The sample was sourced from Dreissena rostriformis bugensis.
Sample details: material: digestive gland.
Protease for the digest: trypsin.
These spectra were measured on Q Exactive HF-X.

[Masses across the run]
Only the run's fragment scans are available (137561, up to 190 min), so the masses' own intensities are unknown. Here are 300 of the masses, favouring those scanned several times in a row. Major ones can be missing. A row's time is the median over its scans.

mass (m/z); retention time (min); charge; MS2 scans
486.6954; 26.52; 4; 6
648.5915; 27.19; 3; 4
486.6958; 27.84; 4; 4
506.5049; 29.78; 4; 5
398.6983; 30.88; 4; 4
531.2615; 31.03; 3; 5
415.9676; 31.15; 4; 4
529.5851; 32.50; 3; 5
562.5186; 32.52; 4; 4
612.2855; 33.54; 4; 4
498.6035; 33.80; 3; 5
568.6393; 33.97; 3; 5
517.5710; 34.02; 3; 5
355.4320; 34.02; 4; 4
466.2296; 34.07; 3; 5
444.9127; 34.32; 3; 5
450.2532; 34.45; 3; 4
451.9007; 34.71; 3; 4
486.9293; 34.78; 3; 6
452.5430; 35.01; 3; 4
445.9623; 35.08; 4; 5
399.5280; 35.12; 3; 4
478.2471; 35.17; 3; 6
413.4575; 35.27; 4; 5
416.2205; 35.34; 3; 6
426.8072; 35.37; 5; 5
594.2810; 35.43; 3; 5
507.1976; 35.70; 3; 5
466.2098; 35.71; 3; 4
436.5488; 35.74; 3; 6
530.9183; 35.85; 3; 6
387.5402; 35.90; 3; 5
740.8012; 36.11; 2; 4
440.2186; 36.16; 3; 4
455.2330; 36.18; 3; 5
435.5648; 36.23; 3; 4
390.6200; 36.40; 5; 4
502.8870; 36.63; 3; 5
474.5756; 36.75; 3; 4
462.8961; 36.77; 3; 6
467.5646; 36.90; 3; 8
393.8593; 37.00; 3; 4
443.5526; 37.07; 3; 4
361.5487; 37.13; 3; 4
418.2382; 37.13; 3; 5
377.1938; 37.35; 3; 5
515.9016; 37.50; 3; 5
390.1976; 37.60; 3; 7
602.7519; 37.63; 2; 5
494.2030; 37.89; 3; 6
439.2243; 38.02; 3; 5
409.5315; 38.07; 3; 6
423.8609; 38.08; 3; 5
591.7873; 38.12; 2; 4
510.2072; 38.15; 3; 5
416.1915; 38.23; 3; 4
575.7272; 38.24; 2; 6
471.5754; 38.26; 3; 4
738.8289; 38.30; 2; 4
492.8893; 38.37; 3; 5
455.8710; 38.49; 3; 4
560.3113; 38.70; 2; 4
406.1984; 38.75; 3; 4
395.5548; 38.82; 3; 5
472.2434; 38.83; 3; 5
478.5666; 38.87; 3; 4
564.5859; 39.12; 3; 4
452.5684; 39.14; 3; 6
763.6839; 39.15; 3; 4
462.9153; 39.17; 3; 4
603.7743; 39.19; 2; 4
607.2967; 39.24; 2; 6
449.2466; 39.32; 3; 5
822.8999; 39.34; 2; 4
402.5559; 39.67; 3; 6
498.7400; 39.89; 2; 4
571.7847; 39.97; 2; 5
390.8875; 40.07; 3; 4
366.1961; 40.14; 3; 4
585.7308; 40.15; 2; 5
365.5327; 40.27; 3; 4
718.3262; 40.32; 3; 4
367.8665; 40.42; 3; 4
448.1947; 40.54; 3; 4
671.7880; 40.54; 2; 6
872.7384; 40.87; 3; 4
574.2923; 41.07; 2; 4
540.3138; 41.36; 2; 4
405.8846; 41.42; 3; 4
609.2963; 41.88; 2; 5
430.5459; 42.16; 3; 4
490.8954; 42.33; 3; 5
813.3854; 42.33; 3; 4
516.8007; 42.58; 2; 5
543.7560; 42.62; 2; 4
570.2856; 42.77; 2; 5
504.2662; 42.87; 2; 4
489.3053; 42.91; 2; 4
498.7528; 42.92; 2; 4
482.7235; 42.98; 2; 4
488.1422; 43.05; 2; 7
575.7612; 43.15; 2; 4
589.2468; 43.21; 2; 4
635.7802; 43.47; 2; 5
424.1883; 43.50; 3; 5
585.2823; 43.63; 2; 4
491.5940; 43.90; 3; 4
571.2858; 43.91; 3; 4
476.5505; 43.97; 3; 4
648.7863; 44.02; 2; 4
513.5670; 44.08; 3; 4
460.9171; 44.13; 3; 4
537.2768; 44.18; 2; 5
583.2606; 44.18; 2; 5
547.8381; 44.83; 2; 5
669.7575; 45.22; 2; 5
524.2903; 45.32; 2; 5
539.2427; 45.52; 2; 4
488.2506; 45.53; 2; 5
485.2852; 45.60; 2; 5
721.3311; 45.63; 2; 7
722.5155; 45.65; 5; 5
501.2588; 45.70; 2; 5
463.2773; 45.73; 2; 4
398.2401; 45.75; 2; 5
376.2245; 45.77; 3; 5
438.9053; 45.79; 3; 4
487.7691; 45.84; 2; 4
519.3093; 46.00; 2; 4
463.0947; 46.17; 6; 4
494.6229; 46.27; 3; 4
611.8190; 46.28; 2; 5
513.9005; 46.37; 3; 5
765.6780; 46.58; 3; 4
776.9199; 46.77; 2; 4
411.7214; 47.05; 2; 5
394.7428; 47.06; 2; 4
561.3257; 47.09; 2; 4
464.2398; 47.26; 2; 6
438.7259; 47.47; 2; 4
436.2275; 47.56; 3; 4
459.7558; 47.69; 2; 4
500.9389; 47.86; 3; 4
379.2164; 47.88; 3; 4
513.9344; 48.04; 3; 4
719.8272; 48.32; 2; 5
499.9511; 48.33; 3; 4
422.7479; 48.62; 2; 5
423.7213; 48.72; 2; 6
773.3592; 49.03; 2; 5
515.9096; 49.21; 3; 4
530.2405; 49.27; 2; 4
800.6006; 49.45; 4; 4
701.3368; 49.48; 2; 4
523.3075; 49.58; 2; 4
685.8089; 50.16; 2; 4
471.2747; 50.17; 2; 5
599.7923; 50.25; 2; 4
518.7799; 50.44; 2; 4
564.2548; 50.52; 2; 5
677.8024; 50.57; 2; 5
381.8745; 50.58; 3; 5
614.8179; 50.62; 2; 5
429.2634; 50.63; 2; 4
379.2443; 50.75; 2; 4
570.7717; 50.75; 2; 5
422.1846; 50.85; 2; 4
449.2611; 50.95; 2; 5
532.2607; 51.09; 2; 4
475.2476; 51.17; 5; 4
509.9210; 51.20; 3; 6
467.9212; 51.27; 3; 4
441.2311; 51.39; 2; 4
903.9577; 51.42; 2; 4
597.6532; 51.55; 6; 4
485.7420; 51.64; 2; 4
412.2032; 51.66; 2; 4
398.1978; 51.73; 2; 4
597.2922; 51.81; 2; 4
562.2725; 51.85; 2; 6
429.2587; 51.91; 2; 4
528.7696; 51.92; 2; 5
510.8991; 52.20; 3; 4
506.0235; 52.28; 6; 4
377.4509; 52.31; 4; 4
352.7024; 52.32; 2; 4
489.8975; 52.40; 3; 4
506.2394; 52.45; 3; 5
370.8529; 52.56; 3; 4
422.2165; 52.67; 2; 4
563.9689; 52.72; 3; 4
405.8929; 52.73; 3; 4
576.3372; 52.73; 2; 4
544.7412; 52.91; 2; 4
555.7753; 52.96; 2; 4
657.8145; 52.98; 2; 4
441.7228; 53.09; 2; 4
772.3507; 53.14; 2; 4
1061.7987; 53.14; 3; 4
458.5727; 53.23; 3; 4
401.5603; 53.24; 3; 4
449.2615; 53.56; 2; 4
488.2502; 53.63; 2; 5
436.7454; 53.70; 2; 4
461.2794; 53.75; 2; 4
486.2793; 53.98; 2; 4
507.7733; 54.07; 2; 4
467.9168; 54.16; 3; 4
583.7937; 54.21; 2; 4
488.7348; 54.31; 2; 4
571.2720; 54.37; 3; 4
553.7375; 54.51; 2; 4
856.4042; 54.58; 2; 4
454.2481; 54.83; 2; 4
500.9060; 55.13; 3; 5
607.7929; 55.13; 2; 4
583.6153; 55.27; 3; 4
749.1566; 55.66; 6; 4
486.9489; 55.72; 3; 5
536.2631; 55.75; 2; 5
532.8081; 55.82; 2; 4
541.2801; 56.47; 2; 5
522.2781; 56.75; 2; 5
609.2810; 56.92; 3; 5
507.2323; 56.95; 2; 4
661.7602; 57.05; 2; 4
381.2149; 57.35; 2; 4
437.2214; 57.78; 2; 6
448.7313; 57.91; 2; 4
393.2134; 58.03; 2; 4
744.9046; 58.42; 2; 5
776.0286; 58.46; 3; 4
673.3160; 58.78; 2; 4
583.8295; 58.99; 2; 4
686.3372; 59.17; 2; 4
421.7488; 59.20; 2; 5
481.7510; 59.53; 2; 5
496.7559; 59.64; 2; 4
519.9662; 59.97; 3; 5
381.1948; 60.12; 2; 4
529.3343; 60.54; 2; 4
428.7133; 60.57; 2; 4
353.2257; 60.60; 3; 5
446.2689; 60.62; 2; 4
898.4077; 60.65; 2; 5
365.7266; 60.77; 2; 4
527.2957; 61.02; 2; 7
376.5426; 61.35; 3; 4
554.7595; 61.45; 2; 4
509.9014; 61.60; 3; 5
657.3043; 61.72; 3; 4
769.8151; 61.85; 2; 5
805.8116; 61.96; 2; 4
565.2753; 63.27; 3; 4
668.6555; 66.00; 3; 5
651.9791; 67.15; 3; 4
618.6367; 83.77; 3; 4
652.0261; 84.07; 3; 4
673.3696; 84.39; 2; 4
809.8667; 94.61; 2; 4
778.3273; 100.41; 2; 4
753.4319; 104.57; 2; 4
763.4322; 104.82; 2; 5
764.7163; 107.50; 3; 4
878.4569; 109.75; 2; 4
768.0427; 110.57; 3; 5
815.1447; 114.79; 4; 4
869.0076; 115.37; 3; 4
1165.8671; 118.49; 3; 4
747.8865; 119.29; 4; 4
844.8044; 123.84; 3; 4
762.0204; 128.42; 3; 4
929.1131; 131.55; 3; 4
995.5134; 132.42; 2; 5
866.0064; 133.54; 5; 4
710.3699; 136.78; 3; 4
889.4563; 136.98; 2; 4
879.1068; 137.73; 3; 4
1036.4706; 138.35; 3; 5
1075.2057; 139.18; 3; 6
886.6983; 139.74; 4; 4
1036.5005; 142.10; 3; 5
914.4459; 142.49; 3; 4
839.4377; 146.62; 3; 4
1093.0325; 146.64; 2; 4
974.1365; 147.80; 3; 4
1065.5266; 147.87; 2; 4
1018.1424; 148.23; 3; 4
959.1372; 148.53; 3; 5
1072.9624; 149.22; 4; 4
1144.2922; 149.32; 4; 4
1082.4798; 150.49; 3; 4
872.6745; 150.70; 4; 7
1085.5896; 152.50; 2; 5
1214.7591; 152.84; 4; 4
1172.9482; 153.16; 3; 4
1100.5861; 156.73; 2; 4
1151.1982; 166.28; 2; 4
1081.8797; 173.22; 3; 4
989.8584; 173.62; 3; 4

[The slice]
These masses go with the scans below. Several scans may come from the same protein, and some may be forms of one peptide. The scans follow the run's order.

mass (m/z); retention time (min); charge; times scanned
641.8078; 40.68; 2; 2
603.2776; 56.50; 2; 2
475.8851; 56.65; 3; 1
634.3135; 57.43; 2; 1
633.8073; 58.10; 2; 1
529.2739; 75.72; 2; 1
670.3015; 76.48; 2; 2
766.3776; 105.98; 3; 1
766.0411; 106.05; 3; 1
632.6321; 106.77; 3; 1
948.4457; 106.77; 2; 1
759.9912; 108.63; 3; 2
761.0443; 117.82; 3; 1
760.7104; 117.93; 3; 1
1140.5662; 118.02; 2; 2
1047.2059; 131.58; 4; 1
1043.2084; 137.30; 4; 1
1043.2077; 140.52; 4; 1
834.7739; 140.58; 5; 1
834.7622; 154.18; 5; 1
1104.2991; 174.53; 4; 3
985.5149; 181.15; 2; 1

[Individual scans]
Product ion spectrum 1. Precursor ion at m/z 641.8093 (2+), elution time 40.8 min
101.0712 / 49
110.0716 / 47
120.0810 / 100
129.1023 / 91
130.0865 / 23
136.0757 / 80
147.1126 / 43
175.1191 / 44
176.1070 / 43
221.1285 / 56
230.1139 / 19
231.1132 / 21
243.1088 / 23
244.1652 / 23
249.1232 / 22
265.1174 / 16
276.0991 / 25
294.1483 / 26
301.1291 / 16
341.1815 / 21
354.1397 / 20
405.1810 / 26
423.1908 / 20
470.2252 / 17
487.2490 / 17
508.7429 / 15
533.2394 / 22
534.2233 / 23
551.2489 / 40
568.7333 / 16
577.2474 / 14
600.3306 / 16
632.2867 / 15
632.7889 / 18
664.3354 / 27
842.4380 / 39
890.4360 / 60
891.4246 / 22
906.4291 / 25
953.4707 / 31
Possible peptides:
  FTQNQIQEM[+15.9949]K	high
Protein: EF-hand domain-containing protein (DPMN_165313, A0A9D4EWM5, Dreissena polymorpha)
Peak identities: 101.07 = imm Q; 120.08 = imm F; 129.10 = y1-H2O; 130.09 = y1-NH3; 147.11 = y1; 221.13 = a2; 231.11 = b2-H2O; 249.12 = b2; 294.15 = y2; 405.18 = y3-H2O; 423.19 = y3; 487.25 = y4-CH4SO; 508.74 = y8-H2O 2+; 533.24 = y4-H2O; 534.22 = y4-NH3; 551.25 = y4; 600.33 = y5-CH4SO; 664.34 = y5; 842.44 = y7-CH4SO; 906.43 = y7

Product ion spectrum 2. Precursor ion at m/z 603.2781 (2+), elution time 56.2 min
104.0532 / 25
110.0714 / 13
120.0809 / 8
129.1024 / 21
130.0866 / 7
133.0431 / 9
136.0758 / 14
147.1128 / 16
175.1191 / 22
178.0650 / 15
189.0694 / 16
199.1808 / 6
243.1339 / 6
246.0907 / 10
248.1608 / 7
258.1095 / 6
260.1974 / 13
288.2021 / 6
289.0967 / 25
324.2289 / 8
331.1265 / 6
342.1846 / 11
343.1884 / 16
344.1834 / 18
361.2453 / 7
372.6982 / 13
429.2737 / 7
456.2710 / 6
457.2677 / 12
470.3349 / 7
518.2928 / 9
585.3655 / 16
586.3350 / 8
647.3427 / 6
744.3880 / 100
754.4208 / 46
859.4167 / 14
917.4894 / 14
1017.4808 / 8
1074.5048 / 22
Possible peptides:
  MGGTDPEETLR	high
Protein: EF-hand domain-containing protein (DPMN_165313, A0A9D4EWM5, Dreissena polymorpha)
Peak identities: 104.05 = imm M; 175.12 = y1; 189.07 = b2; 246.09 = b3; 288.20 = y2; 331.13 = int. GGTD; 344.18 = int. ETL; 372.70 = y6 2+; 518.29 = y4; 744.39 = y6; 859.42 = y7; 1017.48 = y9; 1074.50 = y10

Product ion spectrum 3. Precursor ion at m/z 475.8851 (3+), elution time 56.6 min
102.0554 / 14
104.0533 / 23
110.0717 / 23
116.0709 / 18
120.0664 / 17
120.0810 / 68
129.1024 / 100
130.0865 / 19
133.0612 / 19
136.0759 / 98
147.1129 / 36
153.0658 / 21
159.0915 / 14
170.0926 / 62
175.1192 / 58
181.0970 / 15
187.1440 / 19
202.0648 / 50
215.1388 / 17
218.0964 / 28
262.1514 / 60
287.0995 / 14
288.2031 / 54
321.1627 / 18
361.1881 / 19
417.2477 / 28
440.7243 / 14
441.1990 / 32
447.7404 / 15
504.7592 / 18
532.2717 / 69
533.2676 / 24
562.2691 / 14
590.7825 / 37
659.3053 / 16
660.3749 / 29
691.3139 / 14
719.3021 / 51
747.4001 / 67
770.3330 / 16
Possible peptides:
  NMGDNFSKDEIR	high
Protein: EF-hand domain-containing protein (DPMN_165313, A0A9D4EWM5, Dreissena polymorpha)
Peak identities: 102.06 = imm E; 104.05 = imm M; 120.08 = imm F; 175.12 = y1; 218.10 = a2; 287.10 = int. GDN; 288.20 = y2; 417.25 = y3; 447.74 = y7 2+; 504.76 = y8 2+; 532.27 = y4; 562.27 = y9 2+; 590.78 = y10 2+; 660.37 = y5; 747.40 = y6

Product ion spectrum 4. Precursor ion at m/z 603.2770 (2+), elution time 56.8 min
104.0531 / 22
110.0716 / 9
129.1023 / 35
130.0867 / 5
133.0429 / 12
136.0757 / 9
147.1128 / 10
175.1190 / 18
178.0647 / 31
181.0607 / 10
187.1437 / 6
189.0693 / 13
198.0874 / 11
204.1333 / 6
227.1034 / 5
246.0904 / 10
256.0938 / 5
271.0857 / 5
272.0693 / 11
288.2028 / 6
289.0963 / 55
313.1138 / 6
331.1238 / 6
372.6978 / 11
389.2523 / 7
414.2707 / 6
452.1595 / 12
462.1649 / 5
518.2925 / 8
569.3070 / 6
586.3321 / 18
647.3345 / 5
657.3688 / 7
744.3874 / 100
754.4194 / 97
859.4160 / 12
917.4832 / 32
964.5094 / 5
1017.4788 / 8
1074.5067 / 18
Same precursor as scan 2. The peaks in common include scan 2's y1, y2, y4, y6, y6 2+, y7, y9 and y10.
Possible peptides:
  MGGTDPEETLR	high
Protein: EF-hand domain-containing protein (DPMN_165313, A0A9D4EWM5, Dreissena polymorpha)
Peak identities: 104.05 = imm M; 175.12 = y1; 189.07 = b2; 246.09 = b3; 288.20 = y2; 331.12 = int. GGTD; 372.70 = y6 2+; 389.25 = y3; 462.16 = b5; 518.29 = y4; 647.33 = y5; 744.39 = y6; 859.42 = y7; 1017.48 = y9; 1074.51 = y10
Probably co-isolated: C[+57.0215]QYPAPNSLR (2+), giving 289.10 = b2; 452.16 = b3; 586.33 = y5; 657.37 = y6; 754.42 = y7; 917.48 = y8

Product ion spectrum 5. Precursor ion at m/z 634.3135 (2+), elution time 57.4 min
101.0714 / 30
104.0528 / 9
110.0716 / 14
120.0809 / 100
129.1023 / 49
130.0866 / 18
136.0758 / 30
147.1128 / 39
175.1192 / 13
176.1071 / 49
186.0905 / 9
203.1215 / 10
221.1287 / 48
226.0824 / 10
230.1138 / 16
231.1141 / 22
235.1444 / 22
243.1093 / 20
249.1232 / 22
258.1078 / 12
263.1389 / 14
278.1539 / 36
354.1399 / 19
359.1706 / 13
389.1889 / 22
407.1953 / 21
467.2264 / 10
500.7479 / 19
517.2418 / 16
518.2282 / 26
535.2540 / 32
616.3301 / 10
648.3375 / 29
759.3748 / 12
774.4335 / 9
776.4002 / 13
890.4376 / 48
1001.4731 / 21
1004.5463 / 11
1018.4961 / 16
Possible peptides:
  FTQNQIQEMK via the M+1 peak	high
Protein: EF-hand domain-containing protein (DPMN_165313, A0A9D4EWM5, Dreissena polymorpha)
Peak identities: 101.07 = imm Q; 104.05 = imm M; 120.08 = imm F; 129.10 = y1-H2O; 130.09 = y1-NH3; 147.11 = y1; 221.13 = a2; 230.11 = int. TQ; 231.11 = b2-H2O; 243.11 = int. QN; 249.12 = b2; 258.11 = int. QE; 278.15 = y2; 359.17 = b3-H2O; 389.19 = y3-H2O; 407.20 = y3; 500.75 = y8-H2O 2+; 517.24 = y4-H2O; 518.23 = y4-NH3; 535.25 = y4; 648.34 = y5; 759.37 = y6-NH3; 776.40 = y6; 890.44 = y7; 1001.47 = y8-NH3; 1018.50 = y8

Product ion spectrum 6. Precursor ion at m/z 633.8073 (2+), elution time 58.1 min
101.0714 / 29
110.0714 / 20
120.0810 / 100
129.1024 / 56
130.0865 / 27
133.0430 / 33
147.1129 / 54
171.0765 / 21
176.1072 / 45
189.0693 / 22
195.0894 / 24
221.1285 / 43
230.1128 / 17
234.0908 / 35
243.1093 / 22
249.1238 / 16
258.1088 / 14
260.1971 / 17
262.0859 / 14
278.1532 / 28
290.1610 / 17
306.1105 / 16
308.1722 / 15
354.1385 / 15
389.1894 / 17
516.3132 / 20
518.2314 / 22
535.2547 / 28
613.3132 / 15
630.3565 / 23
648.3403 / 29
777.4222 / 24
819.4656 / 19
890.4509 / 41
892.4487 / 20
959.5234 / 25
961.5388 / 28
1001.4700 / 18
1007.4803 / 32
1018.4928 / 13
Relative to scan 1, the neutral mass is about 16.00 Da lighter. Recurring here: scan 1's b2 and y1. Moved by the same mass: that scan's y4 to 535.25, y5 to 648.34.
Possible peptides:
  FTQNQIQEMK	high
Protein: EF-hand domain-containing protein (DPMN_165313, A0A9D4EWM5, Dreissena polymorpha)
Peak identities: 101.07 = imm Q; 120.08 = imm F; 129.10 = y1-H2O; 130.09 = y1-NH3; 147.11 = y1; 221.13 = a2; 230.11 = int. TQ; 243.11 = int. QN; 249.12 = b2; 258.11 = int. QE; 278.15 = y2; 389.19 = y3-H2O; 518.23 = y4-NH3; 535.25 = y4; 648.34 = y5; 1001.47 = y8-NH3; 1018.49 = y8
Probably co-isolated: C[+57.0215]TDDFNGAQLK (2+), giving 260.20 = y2; 262.09 = b2; 516.31 = y5; 630.36 = y6; 777.42 = y7; 892.45 = y8; 1007.48 = y9

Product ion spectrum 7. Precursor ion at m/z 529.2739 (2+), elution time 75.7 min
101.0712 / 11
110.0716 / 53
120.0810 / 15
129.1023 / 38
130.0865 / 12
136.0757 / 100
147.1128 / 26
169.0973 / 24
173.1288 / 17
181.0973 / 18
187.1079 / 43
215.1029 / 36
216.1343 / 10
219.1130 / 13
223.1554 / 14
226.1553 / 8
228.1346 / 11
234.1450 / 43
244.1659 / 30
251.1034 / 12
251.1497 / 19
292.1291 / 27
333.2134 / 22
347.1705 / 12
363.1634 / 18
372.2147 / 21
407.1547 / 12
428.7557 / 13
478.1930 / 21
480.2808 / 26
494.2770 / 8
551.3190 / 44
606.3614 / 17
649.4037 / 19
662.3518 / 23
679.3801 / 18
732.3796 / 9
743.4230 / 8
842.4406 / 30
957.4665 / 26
Possible peptides:
  VDYQAFVSK via the M+1 peak	high
Protein: EF-hand domain-containing protein (DPMN_165313, A0A9D4EWM5, Dreissena polymorpha)
Peak identities: 101.07 = imm Q; 120.08 = imm F; 129.10 = y1-H2O; 130.09 = y1-NH3; 136.08 = imm Y; 147.11 = y1; 187.11 = a2; 215.10 = b2; 216.13 = y2-H2O; 219.11 = int. AF; 234.15 = y2; 292.13 = int. YQ; 333.21 = y3; 347.17 = int. QAF; 363.16 = int. YQA; 407.15 = int. DYQ; 478.19 = int. DYQA; 480.28 = y4; 551.32 = y5; 662.35 = y6-NH3; 679.38 = y6; 842.44 = y7; 957.47 = y8

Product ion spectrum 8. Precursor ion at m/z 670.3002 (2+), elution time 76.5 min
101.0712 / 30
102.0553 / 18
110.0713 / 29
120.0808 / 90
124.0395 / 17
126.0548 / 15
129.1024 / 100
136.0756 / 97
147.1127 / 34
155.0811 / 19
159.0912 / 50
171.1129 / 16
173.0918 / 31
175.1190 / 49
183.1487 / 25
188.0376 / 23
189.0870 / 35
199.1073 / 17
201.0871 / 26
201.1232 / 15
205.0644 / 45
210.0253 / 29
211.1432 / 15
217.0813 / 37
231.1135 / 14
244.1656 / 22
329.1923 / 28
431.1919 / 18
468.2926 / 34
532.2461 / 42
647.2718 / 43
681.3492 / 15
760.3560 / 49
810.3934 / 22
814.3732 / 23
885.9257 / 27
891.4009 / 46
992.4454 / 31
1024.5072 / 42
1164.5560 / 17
Possible peptides:
  EAFTMIDQNRD	high
Protein: EF-hand domain-containing protein (DPMN_165313, A0A9D4EWM5, Dreissena polymorpha)
Peak identities: 101.07 = imm Q; 102.06 = a1; 120.08 = imm F; 173.09 = a2; 201.09 = b2; 431.19 = b4-H2O; 532.25 = y4; 647.27 = y5; 760.36 = y6; 891.40 = y7; 992.45 = y8

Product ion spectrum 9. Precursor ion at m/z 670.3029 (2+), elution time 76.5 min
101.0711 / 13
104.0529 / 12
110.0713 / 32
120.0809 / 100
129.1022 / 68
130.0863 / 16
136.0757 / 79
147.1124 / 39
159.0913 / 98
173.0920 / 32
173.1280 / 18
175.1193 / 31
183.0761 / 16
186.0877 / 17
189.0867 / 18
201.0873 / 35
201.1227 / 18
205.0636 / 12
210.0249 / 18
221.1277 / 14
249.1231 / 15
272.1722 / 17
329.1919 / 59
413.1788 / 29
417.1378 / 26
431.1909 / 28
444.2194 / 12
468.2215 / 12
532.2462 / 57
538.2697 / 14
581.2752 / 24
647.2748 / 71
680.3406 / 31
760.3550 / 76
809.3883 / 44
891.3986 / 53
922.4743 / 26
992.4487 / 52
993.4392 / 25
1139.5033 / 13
Same precursor as scan 8 and at about the same time. The peaks in common include that scan's b2, y4, y5, y6, y7 and y8.
Possible peptides:
  EAFTMIDQNRD	high
Protein: EF-hand domain-containing protein (DPMN_165313, A0A9D4EWM5, Dreissena polymorpha)
Peak identities: 101.07 = imm Q; 104.05 = imm M; 120.08 = imm F; 173.09 = a2; 183.08 = b2-H2O; 201.09 = b2; 431.19 = b4-H2O; 532.25 = y4; 647.27 = y5; 760.36 = y6; 891.40 = y7; 992.45 = y8; 1139.50 = y9

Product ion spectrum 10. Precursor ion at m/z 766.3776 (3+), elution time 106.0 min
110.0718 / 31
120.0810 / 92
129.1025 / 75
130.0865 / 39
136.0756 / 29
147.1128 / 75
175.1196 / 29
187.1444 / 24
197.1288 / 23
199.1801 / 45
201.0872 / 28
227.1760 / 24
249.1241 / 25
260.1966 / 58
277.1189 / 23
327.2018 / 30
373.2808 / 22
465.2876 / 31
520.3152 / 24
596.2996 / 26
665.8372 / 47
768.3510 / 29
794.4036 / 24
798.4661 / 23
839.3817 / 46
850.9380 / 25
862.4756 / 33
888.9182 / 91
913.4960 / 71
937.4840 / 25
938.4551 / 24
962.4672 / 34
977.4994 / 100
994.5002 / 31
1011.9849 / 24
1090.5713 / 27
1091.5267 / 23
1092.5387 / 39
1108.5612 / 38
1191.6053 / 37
Possible peptides:
  EAFTM[+15.9949]IDQNRDGLIDVSDLK via the M+1 peak	fairly high
Protein: EF-hand domain-containing protein (DPMN_165313, A0A9D4EWM5, Dreissena polymorpha)
Peak identities: 120.08 = imm F; 129.10 = y1-H2O; 130.09 = y1-NH3; 147.11 = y1; 201.09 = b2; 260.20 = y2; 794.40 = y14 2+; 850.94 = y15 2+

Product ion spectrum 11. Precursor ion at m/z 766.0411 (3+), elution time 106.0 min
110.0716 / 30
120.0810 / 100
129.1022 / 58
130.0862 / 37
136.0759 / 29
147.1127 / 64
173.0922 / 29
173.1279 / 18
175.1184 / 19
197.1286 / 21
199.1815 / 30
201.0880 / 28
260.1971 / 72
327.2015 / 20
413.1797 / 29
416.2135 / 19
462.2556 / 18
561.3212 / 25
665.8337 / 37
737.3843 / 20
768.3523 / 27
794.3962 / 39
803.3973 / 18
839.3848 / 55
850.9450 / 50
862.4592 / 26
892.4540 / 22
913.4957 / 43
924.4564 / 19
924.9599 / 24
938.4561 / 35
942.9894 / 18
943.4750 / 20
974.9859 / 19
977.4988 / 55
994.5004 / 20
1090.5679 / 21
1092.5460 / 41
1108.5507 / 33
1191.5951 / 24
Possible peptides:
  EAFTM[+15.9949]IDQNRDGLIDVSDLK	fairly high
Protein: EF-hand domain-containing protein (DPMN_165313, A0A9D4EWM5, Dreissena polymorpha)
Peak identities: 120.08 = imm F; 129.10 = y1-H2O; 130.09 = y1-NH3; 147.11 = y1; 173.09 = a2; 201.09 = b2; 260.20 = y2; 462.26 = y4; 561.32 = y5; 794.40 = y14 2+; 850.95 = y15 2+; 924.46 = y16 2+; 924.96 = y16 2+ isotope; 942.99 = y17-CH4SO 2+; 974.99 = y17 2+

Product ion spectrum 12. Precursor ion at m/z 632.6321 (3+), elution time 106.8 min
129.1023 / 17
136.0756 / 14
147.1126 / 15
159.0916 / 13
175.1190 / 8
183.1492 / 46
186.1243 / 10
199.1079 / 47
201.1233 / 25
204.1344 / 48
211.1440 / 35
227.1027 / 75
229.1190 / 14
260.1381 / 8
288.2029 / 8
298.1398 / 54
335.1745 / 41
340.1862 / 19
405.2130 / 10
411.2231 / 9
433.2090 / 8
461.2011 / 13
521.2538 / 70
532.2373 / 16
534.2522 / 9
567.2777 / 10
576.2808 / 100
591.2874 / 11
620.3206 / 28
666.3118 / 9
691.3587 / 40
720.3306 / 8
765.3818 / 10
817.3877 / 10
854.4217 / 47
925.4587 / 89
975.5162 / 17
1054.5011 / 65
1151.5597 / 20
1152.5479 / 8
Possible peptides:
  DLLENMGDNFSKDEIR	low
Protein: EF-hand domain-containing protein (DPMN_165313, A0A9D4EWM5, Dreissena polymorpha), if the peptide is right
Peak identities: 175.12 = y1; 201.12 = a2; 229.12 = b2; 288.20 = y2; 567.28 = b5-H2O
Probably co-isolated: LPEAYAVWMGK (2+), giving 147.11 = y1; 204.13 = y2; 211.14 = b2; 335.17 = y3; 340.19 = b3; 411.22 = b4; 521.25 = y4; 620.32 = y5; 691.36 = y6; 854.42 = y7; 925.46 = y8; 1054.50 = y9; 1151.56 = y10

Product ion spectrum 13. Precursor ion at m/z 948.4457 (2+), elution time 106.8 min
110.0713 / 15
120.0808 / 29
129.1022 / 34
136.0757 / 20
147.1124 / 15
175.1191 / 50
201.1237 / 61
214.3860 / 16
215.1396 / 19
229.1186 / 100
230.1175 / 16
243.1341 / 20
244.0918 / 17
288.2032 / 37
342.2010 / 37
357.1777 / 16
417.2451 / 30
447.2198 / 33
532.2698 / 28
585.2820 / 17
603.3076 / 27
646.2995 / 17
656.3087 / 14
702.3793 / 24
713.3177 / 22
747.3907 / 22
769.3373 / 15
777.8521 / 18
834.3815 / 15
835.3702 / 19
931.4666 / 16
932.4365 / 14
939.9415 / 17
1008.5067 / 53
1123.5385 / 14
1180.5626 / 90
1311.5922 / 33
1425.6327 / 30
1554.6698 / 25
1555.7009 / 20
Against scan 3, this peptide measures about 470.24 Da heavier. Shared peaks include that scan's y1, y2, y3, y4 and y6.
Possible peptides:
  DLLENMGDNFSKDEIR	high
Protein: EF-hand domain-containing protein (DPMN_165313, A0A9D4EWM5, Dreissena polymorpha)
Peak identities: 120.08 = imm F; 175.12 = y1; 201.12 = a2; 215.14 = int. LE-CO; 229.12 = b2; 243.13 = int. LE; 244.09 = int. EN; 288.20 = y2; 342.20 = b3; 357.18 = int. LEN; 417.25 = y3; 532.27 = y4; 585.28 = b5; 656.31 = y11 2+; 713.32 = y12 2+; 747.39 = y6; 769.34 = y13-NH3 2+; 777.85 = y13 2+; 834.38 = y14 2+; 939.94 = precursor-NH3 2+; 1008.51 = y8; 1123.54 = y9; 1180.56 = y10; 1311.59 = y11; 1425.63 = y12; 1554.67 = y13

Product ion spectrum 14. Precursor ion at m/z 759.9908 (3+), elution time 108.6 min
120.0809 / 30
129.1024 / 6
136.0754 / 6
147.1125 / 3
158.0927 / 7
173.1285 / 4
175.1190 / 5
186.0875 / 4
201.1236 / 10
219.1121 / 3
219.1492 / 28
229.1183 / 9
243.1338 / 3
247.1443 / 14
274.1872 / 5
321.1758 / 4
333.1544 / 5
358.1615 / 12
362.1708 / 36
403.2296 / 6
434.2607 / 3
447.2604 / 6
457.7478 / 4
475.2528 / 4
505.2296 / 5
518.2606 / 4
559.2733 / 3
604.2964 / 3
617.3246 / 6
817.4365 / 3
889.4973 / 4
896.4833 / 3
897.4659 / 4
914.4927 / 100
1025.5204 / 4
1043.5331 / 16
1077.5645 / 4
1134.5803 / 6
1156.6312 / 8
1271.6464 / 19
Possible peptides:
  NAFAMFDADNTGHISEDYMK via the M+1 peak	very low
Protein: EF-hand domain-containing protein (DPMN_165313, A0A9D4EWM5, Dreissena polymorpha), if the peptide is right
Peak identities: 120.08 = imm F; 129.10 = y1-H2O; 136.08 = imm Y; 147.11 = y1; 158.09 = a2; 186.09 = b2; 333.15 = b3

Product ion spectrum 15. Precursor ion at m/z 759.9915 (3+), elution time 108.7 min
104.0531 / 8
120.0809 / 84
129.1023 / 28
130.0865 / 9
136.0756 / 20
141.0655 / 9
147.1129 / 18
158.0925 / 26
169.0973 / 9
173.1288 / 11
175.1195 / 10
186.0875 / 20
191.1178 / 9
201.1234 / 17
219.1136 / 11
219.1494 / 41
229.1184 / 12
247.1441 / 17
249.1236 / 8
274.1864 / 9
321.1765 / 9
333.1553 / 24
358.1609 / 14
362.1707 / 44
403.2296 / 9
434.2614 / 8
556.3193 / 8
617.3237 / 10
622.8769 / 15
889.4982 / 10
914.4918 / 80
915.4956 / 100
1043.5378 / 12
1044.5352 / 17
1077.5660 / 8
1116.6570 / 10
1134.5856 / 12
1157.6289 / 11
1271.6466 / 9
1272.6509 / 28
Possible peptides:
  NAFAMFDADNTGHISEDYMK via the M+1 peak	low
Protein: EF-hand domain-containing protein (DPMN_165313, A0A9D4EWM5, Dreissena polymorpha), if the peptide is right
Peak identities: 104.05 = imm M; 120.08 = imm F; 129.10 = y1-H2O; 130.09 = y1-NH3; 136.08 = imm Y; 147.11 = y1; 158.09 = a2; 186.09 = b2; 333.16 = b3

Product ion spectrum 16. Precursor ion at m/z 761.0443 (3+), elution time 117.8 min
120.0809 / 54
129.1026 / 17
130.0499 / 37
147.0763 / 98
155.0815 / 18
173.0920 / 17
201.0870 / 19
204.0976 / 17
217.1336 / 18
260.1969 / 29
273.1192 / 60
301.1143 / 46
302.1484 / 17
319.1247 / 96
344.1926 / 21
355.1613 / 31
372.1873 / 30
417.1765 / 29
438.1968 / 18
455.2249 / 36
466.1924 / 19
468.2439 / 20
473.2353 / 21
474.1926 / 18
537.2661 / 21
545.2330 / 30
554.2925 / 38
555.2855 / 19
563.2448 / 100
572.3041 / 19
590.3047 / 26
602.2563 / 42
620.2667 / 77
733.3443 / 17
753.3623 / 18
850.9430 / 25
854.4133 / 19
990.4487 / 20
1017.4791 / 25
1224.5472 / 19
Possible peptides:
  EAFTMIDQNRDGLIDVSDLK via the M+1 peak	low
Protein: EF-hand domain-containing protein (DPMN_165313, A0A9D4EWM5, Dreissena polymorpha), if the peptide is right
Peak identities: 120.08 = imm F; 129.10 = y1-H2O; 173.09 = a2; 201.09 = b2; 260.20 = y2; 850.94 = y15 2+

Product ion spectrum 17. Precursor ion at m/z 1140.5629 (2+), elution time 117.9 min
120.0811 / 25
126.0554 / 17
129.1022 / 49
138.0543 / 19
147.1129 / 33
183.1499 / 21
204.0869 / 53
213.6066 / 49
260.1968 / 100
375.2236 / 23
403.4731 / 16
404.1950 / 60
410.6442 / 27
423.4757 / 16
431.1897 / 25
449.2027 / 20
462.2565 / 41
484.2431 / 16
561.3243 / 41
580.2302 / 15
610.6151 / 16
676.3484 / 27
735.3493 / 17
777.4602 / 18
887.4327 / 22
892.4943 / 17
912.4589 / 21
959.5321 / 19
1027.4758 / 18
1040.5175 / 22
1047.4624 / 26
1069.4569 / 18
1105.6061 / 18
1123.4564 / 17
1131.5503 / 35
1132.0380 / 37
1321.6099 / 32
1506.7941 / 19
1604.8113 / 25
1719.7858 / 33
Compared with scan 11, this peptide measures about 15.99 Da lighter. The peaks in common include that scan's y1, y2, y4 and y5.
Possible peptides:
  EAFTMIDQNRDGLIDVSDLK	fairly high
Protein: EF-hand domain-containing protein (DPMN_165313, A0A9D4EWM5, Dreissena polymorpha)
Peak identities: 120.08 = imm F; 129.10 = y1-H2O; 147.11 = y1; 260.20 = y2; 375.22 = y3; 431.19 = b4-H2O; 449.20 = b4; 462.26 = y4; 561.32 = y5; 676.35 = y6; 959.53 = y9; 1040.52 = y18 2+; 1131.55 = precursor-H2O 2+; 1132.04 = precursor-NH3 2+; 1719.79 = b15

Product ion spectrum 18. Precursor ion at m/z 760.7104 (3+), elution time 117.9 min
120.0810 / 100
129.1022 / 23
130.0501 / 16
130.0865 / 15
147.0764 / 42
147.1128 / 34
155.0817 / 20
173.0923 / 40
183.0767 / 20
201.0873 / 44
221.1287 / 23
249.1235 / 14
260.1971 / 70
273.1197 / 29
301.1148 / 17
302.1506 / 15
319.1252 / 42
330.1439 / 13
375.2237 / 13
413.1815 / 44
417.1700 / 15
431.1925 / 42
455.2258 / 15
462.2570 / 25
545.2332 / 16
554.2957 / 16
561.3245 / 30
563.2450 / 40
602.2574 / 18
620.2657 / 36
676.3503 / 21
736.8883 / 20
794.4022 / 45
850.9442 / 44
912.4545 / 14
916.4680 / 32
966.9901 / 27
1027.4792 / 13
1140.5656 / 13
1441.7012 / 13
The same neutral mass as scan 17, in a different charge state and at about the same time. Shared peaks include that scan's y1, y2, y3, y4, y5 and y6.
Possible peptides:
  EAFTMIDQNRDGLIDVSDLK	high
Protein: EF-hand domain-containing protein (DPMN_165313, A0A9D4EWM5, Dreissena polymorpha)
Peak identities: 120.08 = imm F; 129.10 = y1-H2O; 130.09 = y1-NH3; 147.11 = y1; 173.09 = a2; 183.08 = b2-H2O; 201.09 = b2; 221.13 = int. FT-CO; 249.12 = int. FT; 260.20 = y2; 330.14 = b3-H2O; 375.22 = y3; 431.19 = b4-H2O; 462.26 = y4; 561.32 = y5; 676.35 = y6; 736.89 = y13 2+; 794.40 = y14 2+; 850.94 = y15 2+; 916.47 = y16 2+; 966.99 = y17 2+; 1140.57 = precursor 2+

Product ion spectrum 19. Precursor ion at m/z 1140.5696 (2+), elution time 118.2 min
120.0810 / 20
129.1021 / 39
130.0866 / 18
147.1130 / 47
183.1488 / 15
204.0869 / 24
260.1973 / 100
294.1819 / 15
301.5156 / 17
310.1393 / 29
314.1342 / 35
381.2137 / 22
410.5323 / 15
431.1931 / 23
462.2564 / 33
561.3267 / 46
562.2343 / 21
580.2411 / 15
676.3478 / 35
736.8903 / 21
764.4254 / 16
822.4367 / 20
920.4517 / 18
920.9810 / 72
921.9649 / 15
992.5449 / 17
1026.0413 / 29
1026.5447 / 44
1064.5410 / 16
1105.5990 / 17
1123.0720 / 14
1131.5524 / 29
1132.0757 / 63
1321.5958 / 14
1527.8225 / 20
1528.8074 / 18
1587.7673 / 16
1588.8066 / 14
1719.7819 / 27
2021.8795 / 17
Same precursor as scan 17 and at about the same time. The peaks in common include that scan's b15, y1, y2, y4, y5 and y6.
Possible peptides:
  EAFTMIDQNRDGLIDVSDLK	fairly high
Protein: EF-hand domain-containing protein (DPMN_165313, A0A9D4EWM5, Dreissena polymorpha)
Peak identities: 120.08 = imm F; 129.10 = y1-H2O; 130.09 = y1-NH3; 147.11 = y1; 260.20 = y2; 431.19 = b4-H2O; 462.26 = y4; 561.33 = y5; 562.23 = b5-H2O; 580.24 = b5; 676.35 = y6; 736.89 = y13 2+; 1131.55 = precursor-H2O 2+; 1321.60 = b11; 1587.77 = y14; 1719.78 = b15

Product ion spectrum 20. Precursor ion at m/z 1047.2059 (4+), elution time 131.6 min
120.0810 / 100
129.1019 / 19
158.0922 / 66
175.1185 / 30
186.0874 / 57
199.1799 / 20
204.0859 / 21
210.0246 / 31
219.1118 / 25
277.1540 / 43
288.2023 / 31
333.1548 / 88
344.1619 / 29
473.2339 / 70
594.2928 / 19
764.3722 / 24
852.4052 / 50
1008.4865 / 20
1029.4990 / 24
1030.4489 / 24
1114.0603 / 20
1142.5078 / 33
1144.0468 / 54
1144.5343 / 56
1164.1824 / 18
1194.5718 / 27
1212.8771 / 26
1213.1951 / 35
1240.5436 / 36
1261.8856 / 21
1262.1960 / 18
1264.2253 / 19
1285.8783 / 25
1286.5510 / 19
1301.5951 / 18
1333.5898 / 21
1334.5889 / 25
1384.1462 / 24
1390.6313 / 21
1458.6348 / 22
Possible peptides:
  NAFAMFDADNTGHISEDYM[+15.9949]KDLLENM[+15.9949]GDNFSKDEIR	very low
  NAFAM[+15.9949]FDADNTGHISEDYMKDLLENM[+15.9949]GDNFSKDEIR	very low
  NAFAM[+15.9949]FDADNTGHISEDYM[+15.9949]KDLLENMGDNFSKDEIR	very low
Positional isomers that this scan does not fully resolve.
Protein: EF-hand domain-containing protein (DPMN_165313, A0A9D4EWM5, Dreissena polymorpha), if the peptide is right
Peak identities, assuming the first: 120.08 = imm F; 158.09 = a2; 175.12 = y1; 186.09 = b2; 288.20 = y2; 333.15 = b3

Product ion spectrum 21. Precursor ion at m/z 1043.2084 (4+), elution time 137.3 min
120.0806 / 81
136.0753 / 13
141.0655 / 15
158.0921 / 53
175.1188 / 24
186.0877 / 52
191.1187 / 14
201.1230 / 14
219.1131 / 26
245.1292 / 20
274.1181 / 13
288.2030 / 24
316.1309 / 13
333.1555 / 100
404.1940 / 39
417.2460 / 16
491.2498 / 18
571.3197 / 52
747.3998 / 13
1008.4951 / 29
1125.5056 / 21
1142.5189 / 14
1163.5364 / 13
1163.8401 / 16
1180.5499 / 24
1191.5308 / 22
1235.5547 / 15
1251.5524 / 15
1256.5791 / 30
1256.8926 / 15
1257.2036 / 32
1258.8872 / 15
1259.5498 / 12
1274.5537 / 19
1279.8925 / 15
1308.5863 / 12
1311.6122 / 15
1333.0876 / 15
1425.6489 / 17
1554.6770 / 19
Relative to scan 13, the neutral mass is about 2273.93 Da heavier. The peaks in common include that scan's y2, y3, y6, y8, y10, y11, y12 and y13.
Possible peptides:
  NAFAMFDADNTGHISEDYM[+15.9949]KDLLENMGDNFSKDEIR	fairly high
Protein: EF-hand domain-containing protein (DPMN_165313, A0A9D4EWM5, Dreissena polymorpha)
Peak identities: 120.08 = imm F; 136.08 = imm Y; 158.09 = a2; 175.12 = y1; 186.09 = b2; 191.12 = int. AF-CO; 201.12 = int. IS; 219.11 = int. AF; 288.20 = y2; 316.13 = b3-NH3; 333.16 = b3; 404.19 = b4; 417.25 = y3; 747.40 = y6; 1008.50 = y8; 1163.54 = y10-NH3; 1180.55 = y10; 1279.89 = y33 3+; 1308.59 = b23 2+; 1311.61 = y11; 1333.09 = y22 2+; 1425.65 = y12; 1554.68 = y13

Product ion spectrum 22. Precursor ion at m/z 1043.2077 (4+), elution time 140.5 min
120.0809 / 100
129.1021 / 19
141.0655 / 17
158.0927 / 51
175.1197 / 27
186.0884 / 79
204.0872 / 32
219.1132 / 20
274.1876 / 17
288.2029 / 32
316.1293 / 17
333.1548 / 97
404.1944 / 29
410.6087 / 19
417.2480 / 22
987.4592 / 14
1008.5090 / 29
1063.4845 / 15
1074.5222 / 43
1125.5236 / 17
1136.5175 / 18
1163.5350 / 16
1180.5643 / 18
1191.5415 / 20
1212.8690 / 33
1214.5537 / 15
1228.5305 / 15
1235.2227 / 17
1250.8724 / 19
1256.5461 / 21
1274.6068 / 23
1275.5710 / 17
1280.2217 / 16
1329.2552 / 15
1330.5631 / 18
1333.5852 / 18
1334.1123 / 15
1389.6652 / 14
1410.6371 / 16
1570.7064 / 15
Possible peptides:
  NAFAMFDADNTGHISEDYMKDLLENM[+15.9949]GDNFSKDEIR	very low
  NAFAMFDADNTGHISEDYM[+15.9949]KDLLENMGDNFSKDEIR	very low
  NAFAM[+15.9949]FDADNTGHISEDYMKDLLENMGDNFSKDEIR	very low
Positional isomers that this scan does not fully resolve.
Protein: EF-hand domain-containing protein (DPMN_165313, A0A9D4EWM5, Dreissena polymorpha)
Peak identities, assuming the first: 120.08 = imm F; 158.09 = a2; 175.12 = y1; 186.09 = b2; 219.11 = int. AF; 288.20 = y2; 316.13 = b3-NH3; 333.15 = b3; 404.19 = b4; 417.25 = y3; 1008.51 = y8; 1163.54 = y30 3+; 1180.56 = y10; 1570.71 = y13

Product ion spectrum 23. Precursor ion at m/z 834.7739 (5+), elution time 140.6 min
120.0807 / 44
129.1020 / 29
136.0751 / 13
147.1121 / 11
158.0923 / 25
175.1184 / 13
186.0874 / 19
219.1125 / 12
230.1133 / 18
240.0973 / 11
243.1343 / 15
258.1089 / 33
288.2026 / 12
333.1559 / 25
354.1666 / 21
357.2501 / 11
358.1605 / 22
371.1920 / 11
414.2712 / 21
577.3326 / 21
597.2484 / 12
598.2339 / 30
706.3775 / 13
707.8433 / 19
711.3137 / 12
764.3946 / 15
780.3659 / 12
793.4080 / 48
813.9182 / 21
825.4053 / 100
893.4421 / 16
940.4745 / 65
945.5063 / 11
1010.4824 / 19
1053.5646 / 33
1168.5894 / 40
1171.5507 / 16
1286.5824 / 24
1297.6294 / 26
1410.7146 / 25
Possible peptides:
  NAFAMFDADNTGHISEDYMKDLLENM[+15.9949]GDNFSKDEIR	very low
  NAFAMFDADNTGHISEDYM[+15.9949]KDLLENMGDNFSKDEIR	very low
  NAFAM[+15.9949]FDADNTGHISEDYMKDLLENMGDNFSKDEIR	very low
Positional isomers that this scan does not fully resolve.
Protein: EF-hand domain-containing protein (DPMN_165313, A0A9D4EWM5, Dreissena polymorpha), if the peptide is right
Peak identities, assuming the first: 120.08 = imm F; 136.08 = imm Y; 158.09 = a2; 175.12 = y1; 186.09 = b2; 288.20 = y2; 333.16 = b3
Probably co-isolated: QELEDLFSEYGPLK (2+), giving 147.11 = y1; 258.11 = b2; 357.25 = y3; 371.19 = b3; 414.27 = y4; 577.33 = y5; 706.38 = y6; 793.41 = y7; 940.47 = y8; 1053.56 = y9; 1168.59 = y10; 1297.63 = y11; 1410.71 = y12

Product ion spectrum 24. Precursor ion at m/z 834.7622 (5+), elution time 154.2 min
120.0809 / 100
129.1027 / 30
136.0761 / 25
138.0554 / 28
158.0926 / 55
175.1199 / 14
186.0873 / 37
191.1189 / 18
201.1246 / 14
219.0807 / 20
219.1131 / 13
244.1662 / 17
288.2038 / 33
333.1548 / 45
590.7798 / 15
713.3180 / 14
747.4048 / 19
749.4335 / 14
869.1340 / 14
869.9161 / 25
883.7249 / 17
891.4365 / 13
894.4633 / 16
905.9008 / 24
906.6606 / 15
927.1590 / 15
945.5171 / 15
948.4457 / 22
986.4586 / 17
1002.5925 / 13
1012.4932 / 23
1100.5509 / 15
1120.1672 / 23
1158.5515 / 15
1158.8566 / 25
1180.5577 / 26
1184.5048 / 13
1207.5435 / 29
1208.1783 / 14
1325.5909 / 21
The same neutral mass as scan 21, in a different charge state, but 17 min later. A modification may sit on another residue here, which would move the fragments between the two sites. The peaks in common include that scan's b2, b3, y1, y2, y6 and y10.
Possible peptides:
  NAFAM[+15.9949]FDADNTGHISEDYMKDLLENMGDNFSKDEIR	low
  NAFAMFDADNTGHISEDYM[+15.9949]KDLLENMGDNFSKDEIR	very low
Positional isomers that this scan does not fully resolve.
Protein: EF-hand domain-containing protein (DPMN_165313, A0A9D4EWM5, Dreissena polymorpha)
Peak identities, assuming the first: 120.08 = imm F; 136.08 = imm Y; 158.09 = a2; 175.12 = y1; 186.09 = b2; 191.12 = int. AF-CO; 201.12 = int. IS; 219.08 = int. AM[+15.9949]; 219.11 = int. AF; 288.20 = y2; 333.15 = b3; 590.78 = y10 2+; 713.32 = y12 2+; 747.40 = y6; 883.72 = y22 3+; 894.46 = y7; 948.45 = y16 2+; 1012.49 = y17 2+; 1180.56 = y10

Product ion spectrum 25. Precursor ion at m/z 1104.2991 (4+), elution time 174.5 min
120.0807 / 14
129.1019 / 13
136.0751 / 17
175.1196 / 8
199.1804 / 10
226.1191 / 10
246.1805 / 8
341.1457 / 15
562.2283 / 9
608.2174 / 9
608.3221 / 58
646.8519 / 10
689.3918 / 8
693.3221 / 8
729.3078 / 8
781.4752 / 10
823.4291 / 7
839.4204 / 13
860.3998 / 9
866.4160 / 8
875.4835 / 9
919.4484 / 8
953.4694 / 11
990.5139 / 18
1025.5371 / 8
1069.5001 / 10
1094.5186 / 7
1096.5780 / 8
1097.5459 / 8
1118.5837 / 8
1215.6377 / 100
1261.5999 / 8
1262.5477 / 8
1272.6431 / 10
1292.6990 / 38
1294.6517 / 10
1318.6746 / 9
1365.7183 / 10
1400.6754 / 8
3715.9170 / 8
Possible peptides:
  EAFTMIDQNRDGLIDVSDLKEMYSSLGAVPQDSVLQAMVK	low
Protein: EF-hand domain-containing protein (DPMN_165313, A0A9D4EWM5, Dreissena polymorpha), if the peptide is right
Peak identities: 120.08 = imm F; 129.10 = y1-H2O; 136.08 = imm Y; 226.12 = int. PQ; 246.18 = y2; 341.15 = int. PQD; 562.23 = b5-H2O; 608.32 = y11 2+; 689.39 = y6; 693.32 = b6; 860.40 = b15 2+; 990.51 = y9; 1118.58 = y10; 1215.64 = y11; 1261.60 = b22 2+

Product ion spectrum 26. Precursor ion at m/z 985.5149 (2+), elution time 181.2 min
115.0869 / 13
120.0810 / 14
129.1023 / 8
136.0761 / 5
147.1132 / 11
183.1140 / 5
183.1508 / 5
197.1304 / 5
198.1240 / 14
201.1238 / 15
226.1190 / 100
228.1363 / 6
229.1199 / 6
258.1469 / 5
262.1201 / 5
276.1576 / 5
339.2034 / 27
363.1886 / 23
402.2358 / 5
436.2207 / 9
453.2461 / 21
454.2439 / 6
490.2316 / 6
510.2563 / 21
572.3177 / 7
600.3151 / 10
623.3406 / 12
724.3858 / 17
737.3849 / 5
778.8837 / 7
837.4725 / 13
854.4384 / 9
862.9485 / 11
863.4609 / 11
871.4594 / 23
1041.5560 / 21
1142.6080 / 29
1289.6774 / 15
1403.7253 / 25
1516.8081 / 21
Possible peptides:
  EVPQLNFTGFLTLFSEK	high
Protein: EF-hand domain-containing protein (DPMN_165313, A0A9D4EWM5, Dreissena polymorpha)
Peak identities: 120.08 = imm F; 129.10 = y1-H2O; 147.11 = y1; 197.13 = int. VP; 198.12 = int. PQ-CO; 201.12 = a2; 226.12 = int. PQ; 228.14 = int. LN; 229.12 = b2; 258.15 = y2-H2O; 262.12 = int. NF; 276.16 = y2; 339.20 = int. PQL; 363.19 = y3; 436.22 = b4-H2O; 453.25 = int. PQLN; 510.26 = y4; 600.32 = int. PQLNF; 623.34 = y5; 724.39 = y6; 837.47 = y7; 862.95 = y15-NH3 2+; 871.46 = y15 2+; 1041.56 = y9; 1142.61 = y10; 1289.68 = y11; 1403.73 = y12; 1516.81 = y13

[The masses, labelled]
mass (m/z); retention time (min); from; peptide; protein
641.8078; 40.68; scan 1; FTQNQIQEM[+15.9949]K; EF-hand domain-containing protein (A0A9D4EWM5)
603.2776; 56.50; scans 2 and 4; MGGTDPEETLR; EF-hand domain-containing protein (A0A9D4EWM5)
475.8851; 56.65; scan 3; NMGDNFSKDEIR; EF-hand domain-containing protein (A0A9D4EWM5)
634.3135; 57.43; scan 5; FTQNQIQEMK via the M+1 peak; EF-hand domain-containing protein (A0A9D4EWM5)
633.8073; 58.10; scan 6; FTQNQIQEMK; EF-hand domain-containing protein (A0A9D4EWM5)
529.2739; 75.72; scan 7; VDYQAFVSK via the M+1 peak; EF-hand domain-containing protein (A0A9D4EWM5)
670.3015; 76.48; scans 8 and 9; EAFTMIDQNRD; EF-hand domain-containing protein (A0A9D4EWM5)
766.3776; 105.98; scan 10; EAFTM[+15.9949]IDQNRDGLIDVSDLK via the M+1 peak; EF-hand domain-containing protein (A0A9D4EWM5)
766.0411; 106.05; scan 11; EAFTM[+15.9949]IDQNRDGLIDVSDLK; EF-hand domain-containing protein (A0A9D4EWM5)
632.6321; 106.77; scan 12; DLLENMGDNFSKDEIR (uncertain); EF-hand domain-containing protein (A0A9D4EWM5), if the peptide is right
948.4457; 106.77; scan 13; DLLENMGDNFSKDEIR; EF-hand domain-containing protein (A0A9D4EWM5)
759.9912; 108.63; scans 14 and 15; NAFAMFDADNTGHISEDYMK via the M+1 peak (uncertain); EF-hand domain-containing protein (A0A9D4EWM5), if the peptide is right
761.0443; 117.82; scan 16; EAFTMIDQNRDGLIDVSDLK via the M+1 peak (uncertain); EF-hand domain-containing protein (A0A9D4EWM5), if the peptide is right
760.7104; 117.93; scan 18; EAFTMIDQNRDGLIDVSDLK; EF-hand domain-containing protein (A0A9D4EWM5)
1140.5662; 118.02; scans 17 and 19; EAFTMIDQNRDGLIDVSDLK; EF-hand domain-containing protein (A0A9D4EWM5)
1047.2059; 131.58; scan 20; NAFAMFDADNTGHISEDYM[+15.9949]KDLLENM[+15.9949]GDNFSKDEIR (only a guess); EF-hand domain-containing protein (A0A9D4EWM5), if the peptide is right
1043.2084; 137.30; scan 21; NAFAMFDADNTGHISEDYM[+15.9949]KDLLENMGDNFSKDEIR; EF-hand domain-containing protein (A0A9D4EWM5)
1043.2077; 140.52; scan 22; NAFAMFDADNTGHISEDYMKDLLENM[+15.9949]GDNFSKDEIR (site uncertain); EF-hand domain-containing protein (A0A9D4EWM5)
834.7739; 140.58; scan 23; NAFAMFDADNTGHISEDYMKDLLENM[+15.9949]GDNFSKDEIR (only a guess); EF-hand domain-containing protein (A0A9D4EWM5), if the peptide is right
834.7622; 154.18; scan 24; NAFAM[+15.9949]FDADNTGHISEDYMKDLLENMGDNFSKDEIR (site uncertain); EF-hand domain-containing protein (A0A9D4EWM5)
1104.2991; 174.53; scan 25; EAFTMIDQNRDGLIDVSDLKEMYSSLGAVPQDSVLQAMVK (uncertain); EF-hand domain-containing protein (A0A9D4EWM5), if the peptide is right
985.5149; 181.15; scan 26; EVPQLNFTGFLTLFSEK; EF-hand domain-containing protein (A0A9D4EWM5)

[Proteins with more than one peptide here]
- Scans 1, 2, 3, 4, 5, 6, 7, 8, 9, 10, 11, 13, 17, 18, 19, 21, 22, 24 and 26: 9 peptides of EF-hand domain-containing protein (DPMN_165313, A0A9D4EWM5, Dreissena polymorpha). These scans cover residues 19-48, 69-132 and 145-153 of its 161 residues. Scans 12, 14, 15, 16, 20, 23 and 25 may belong here too.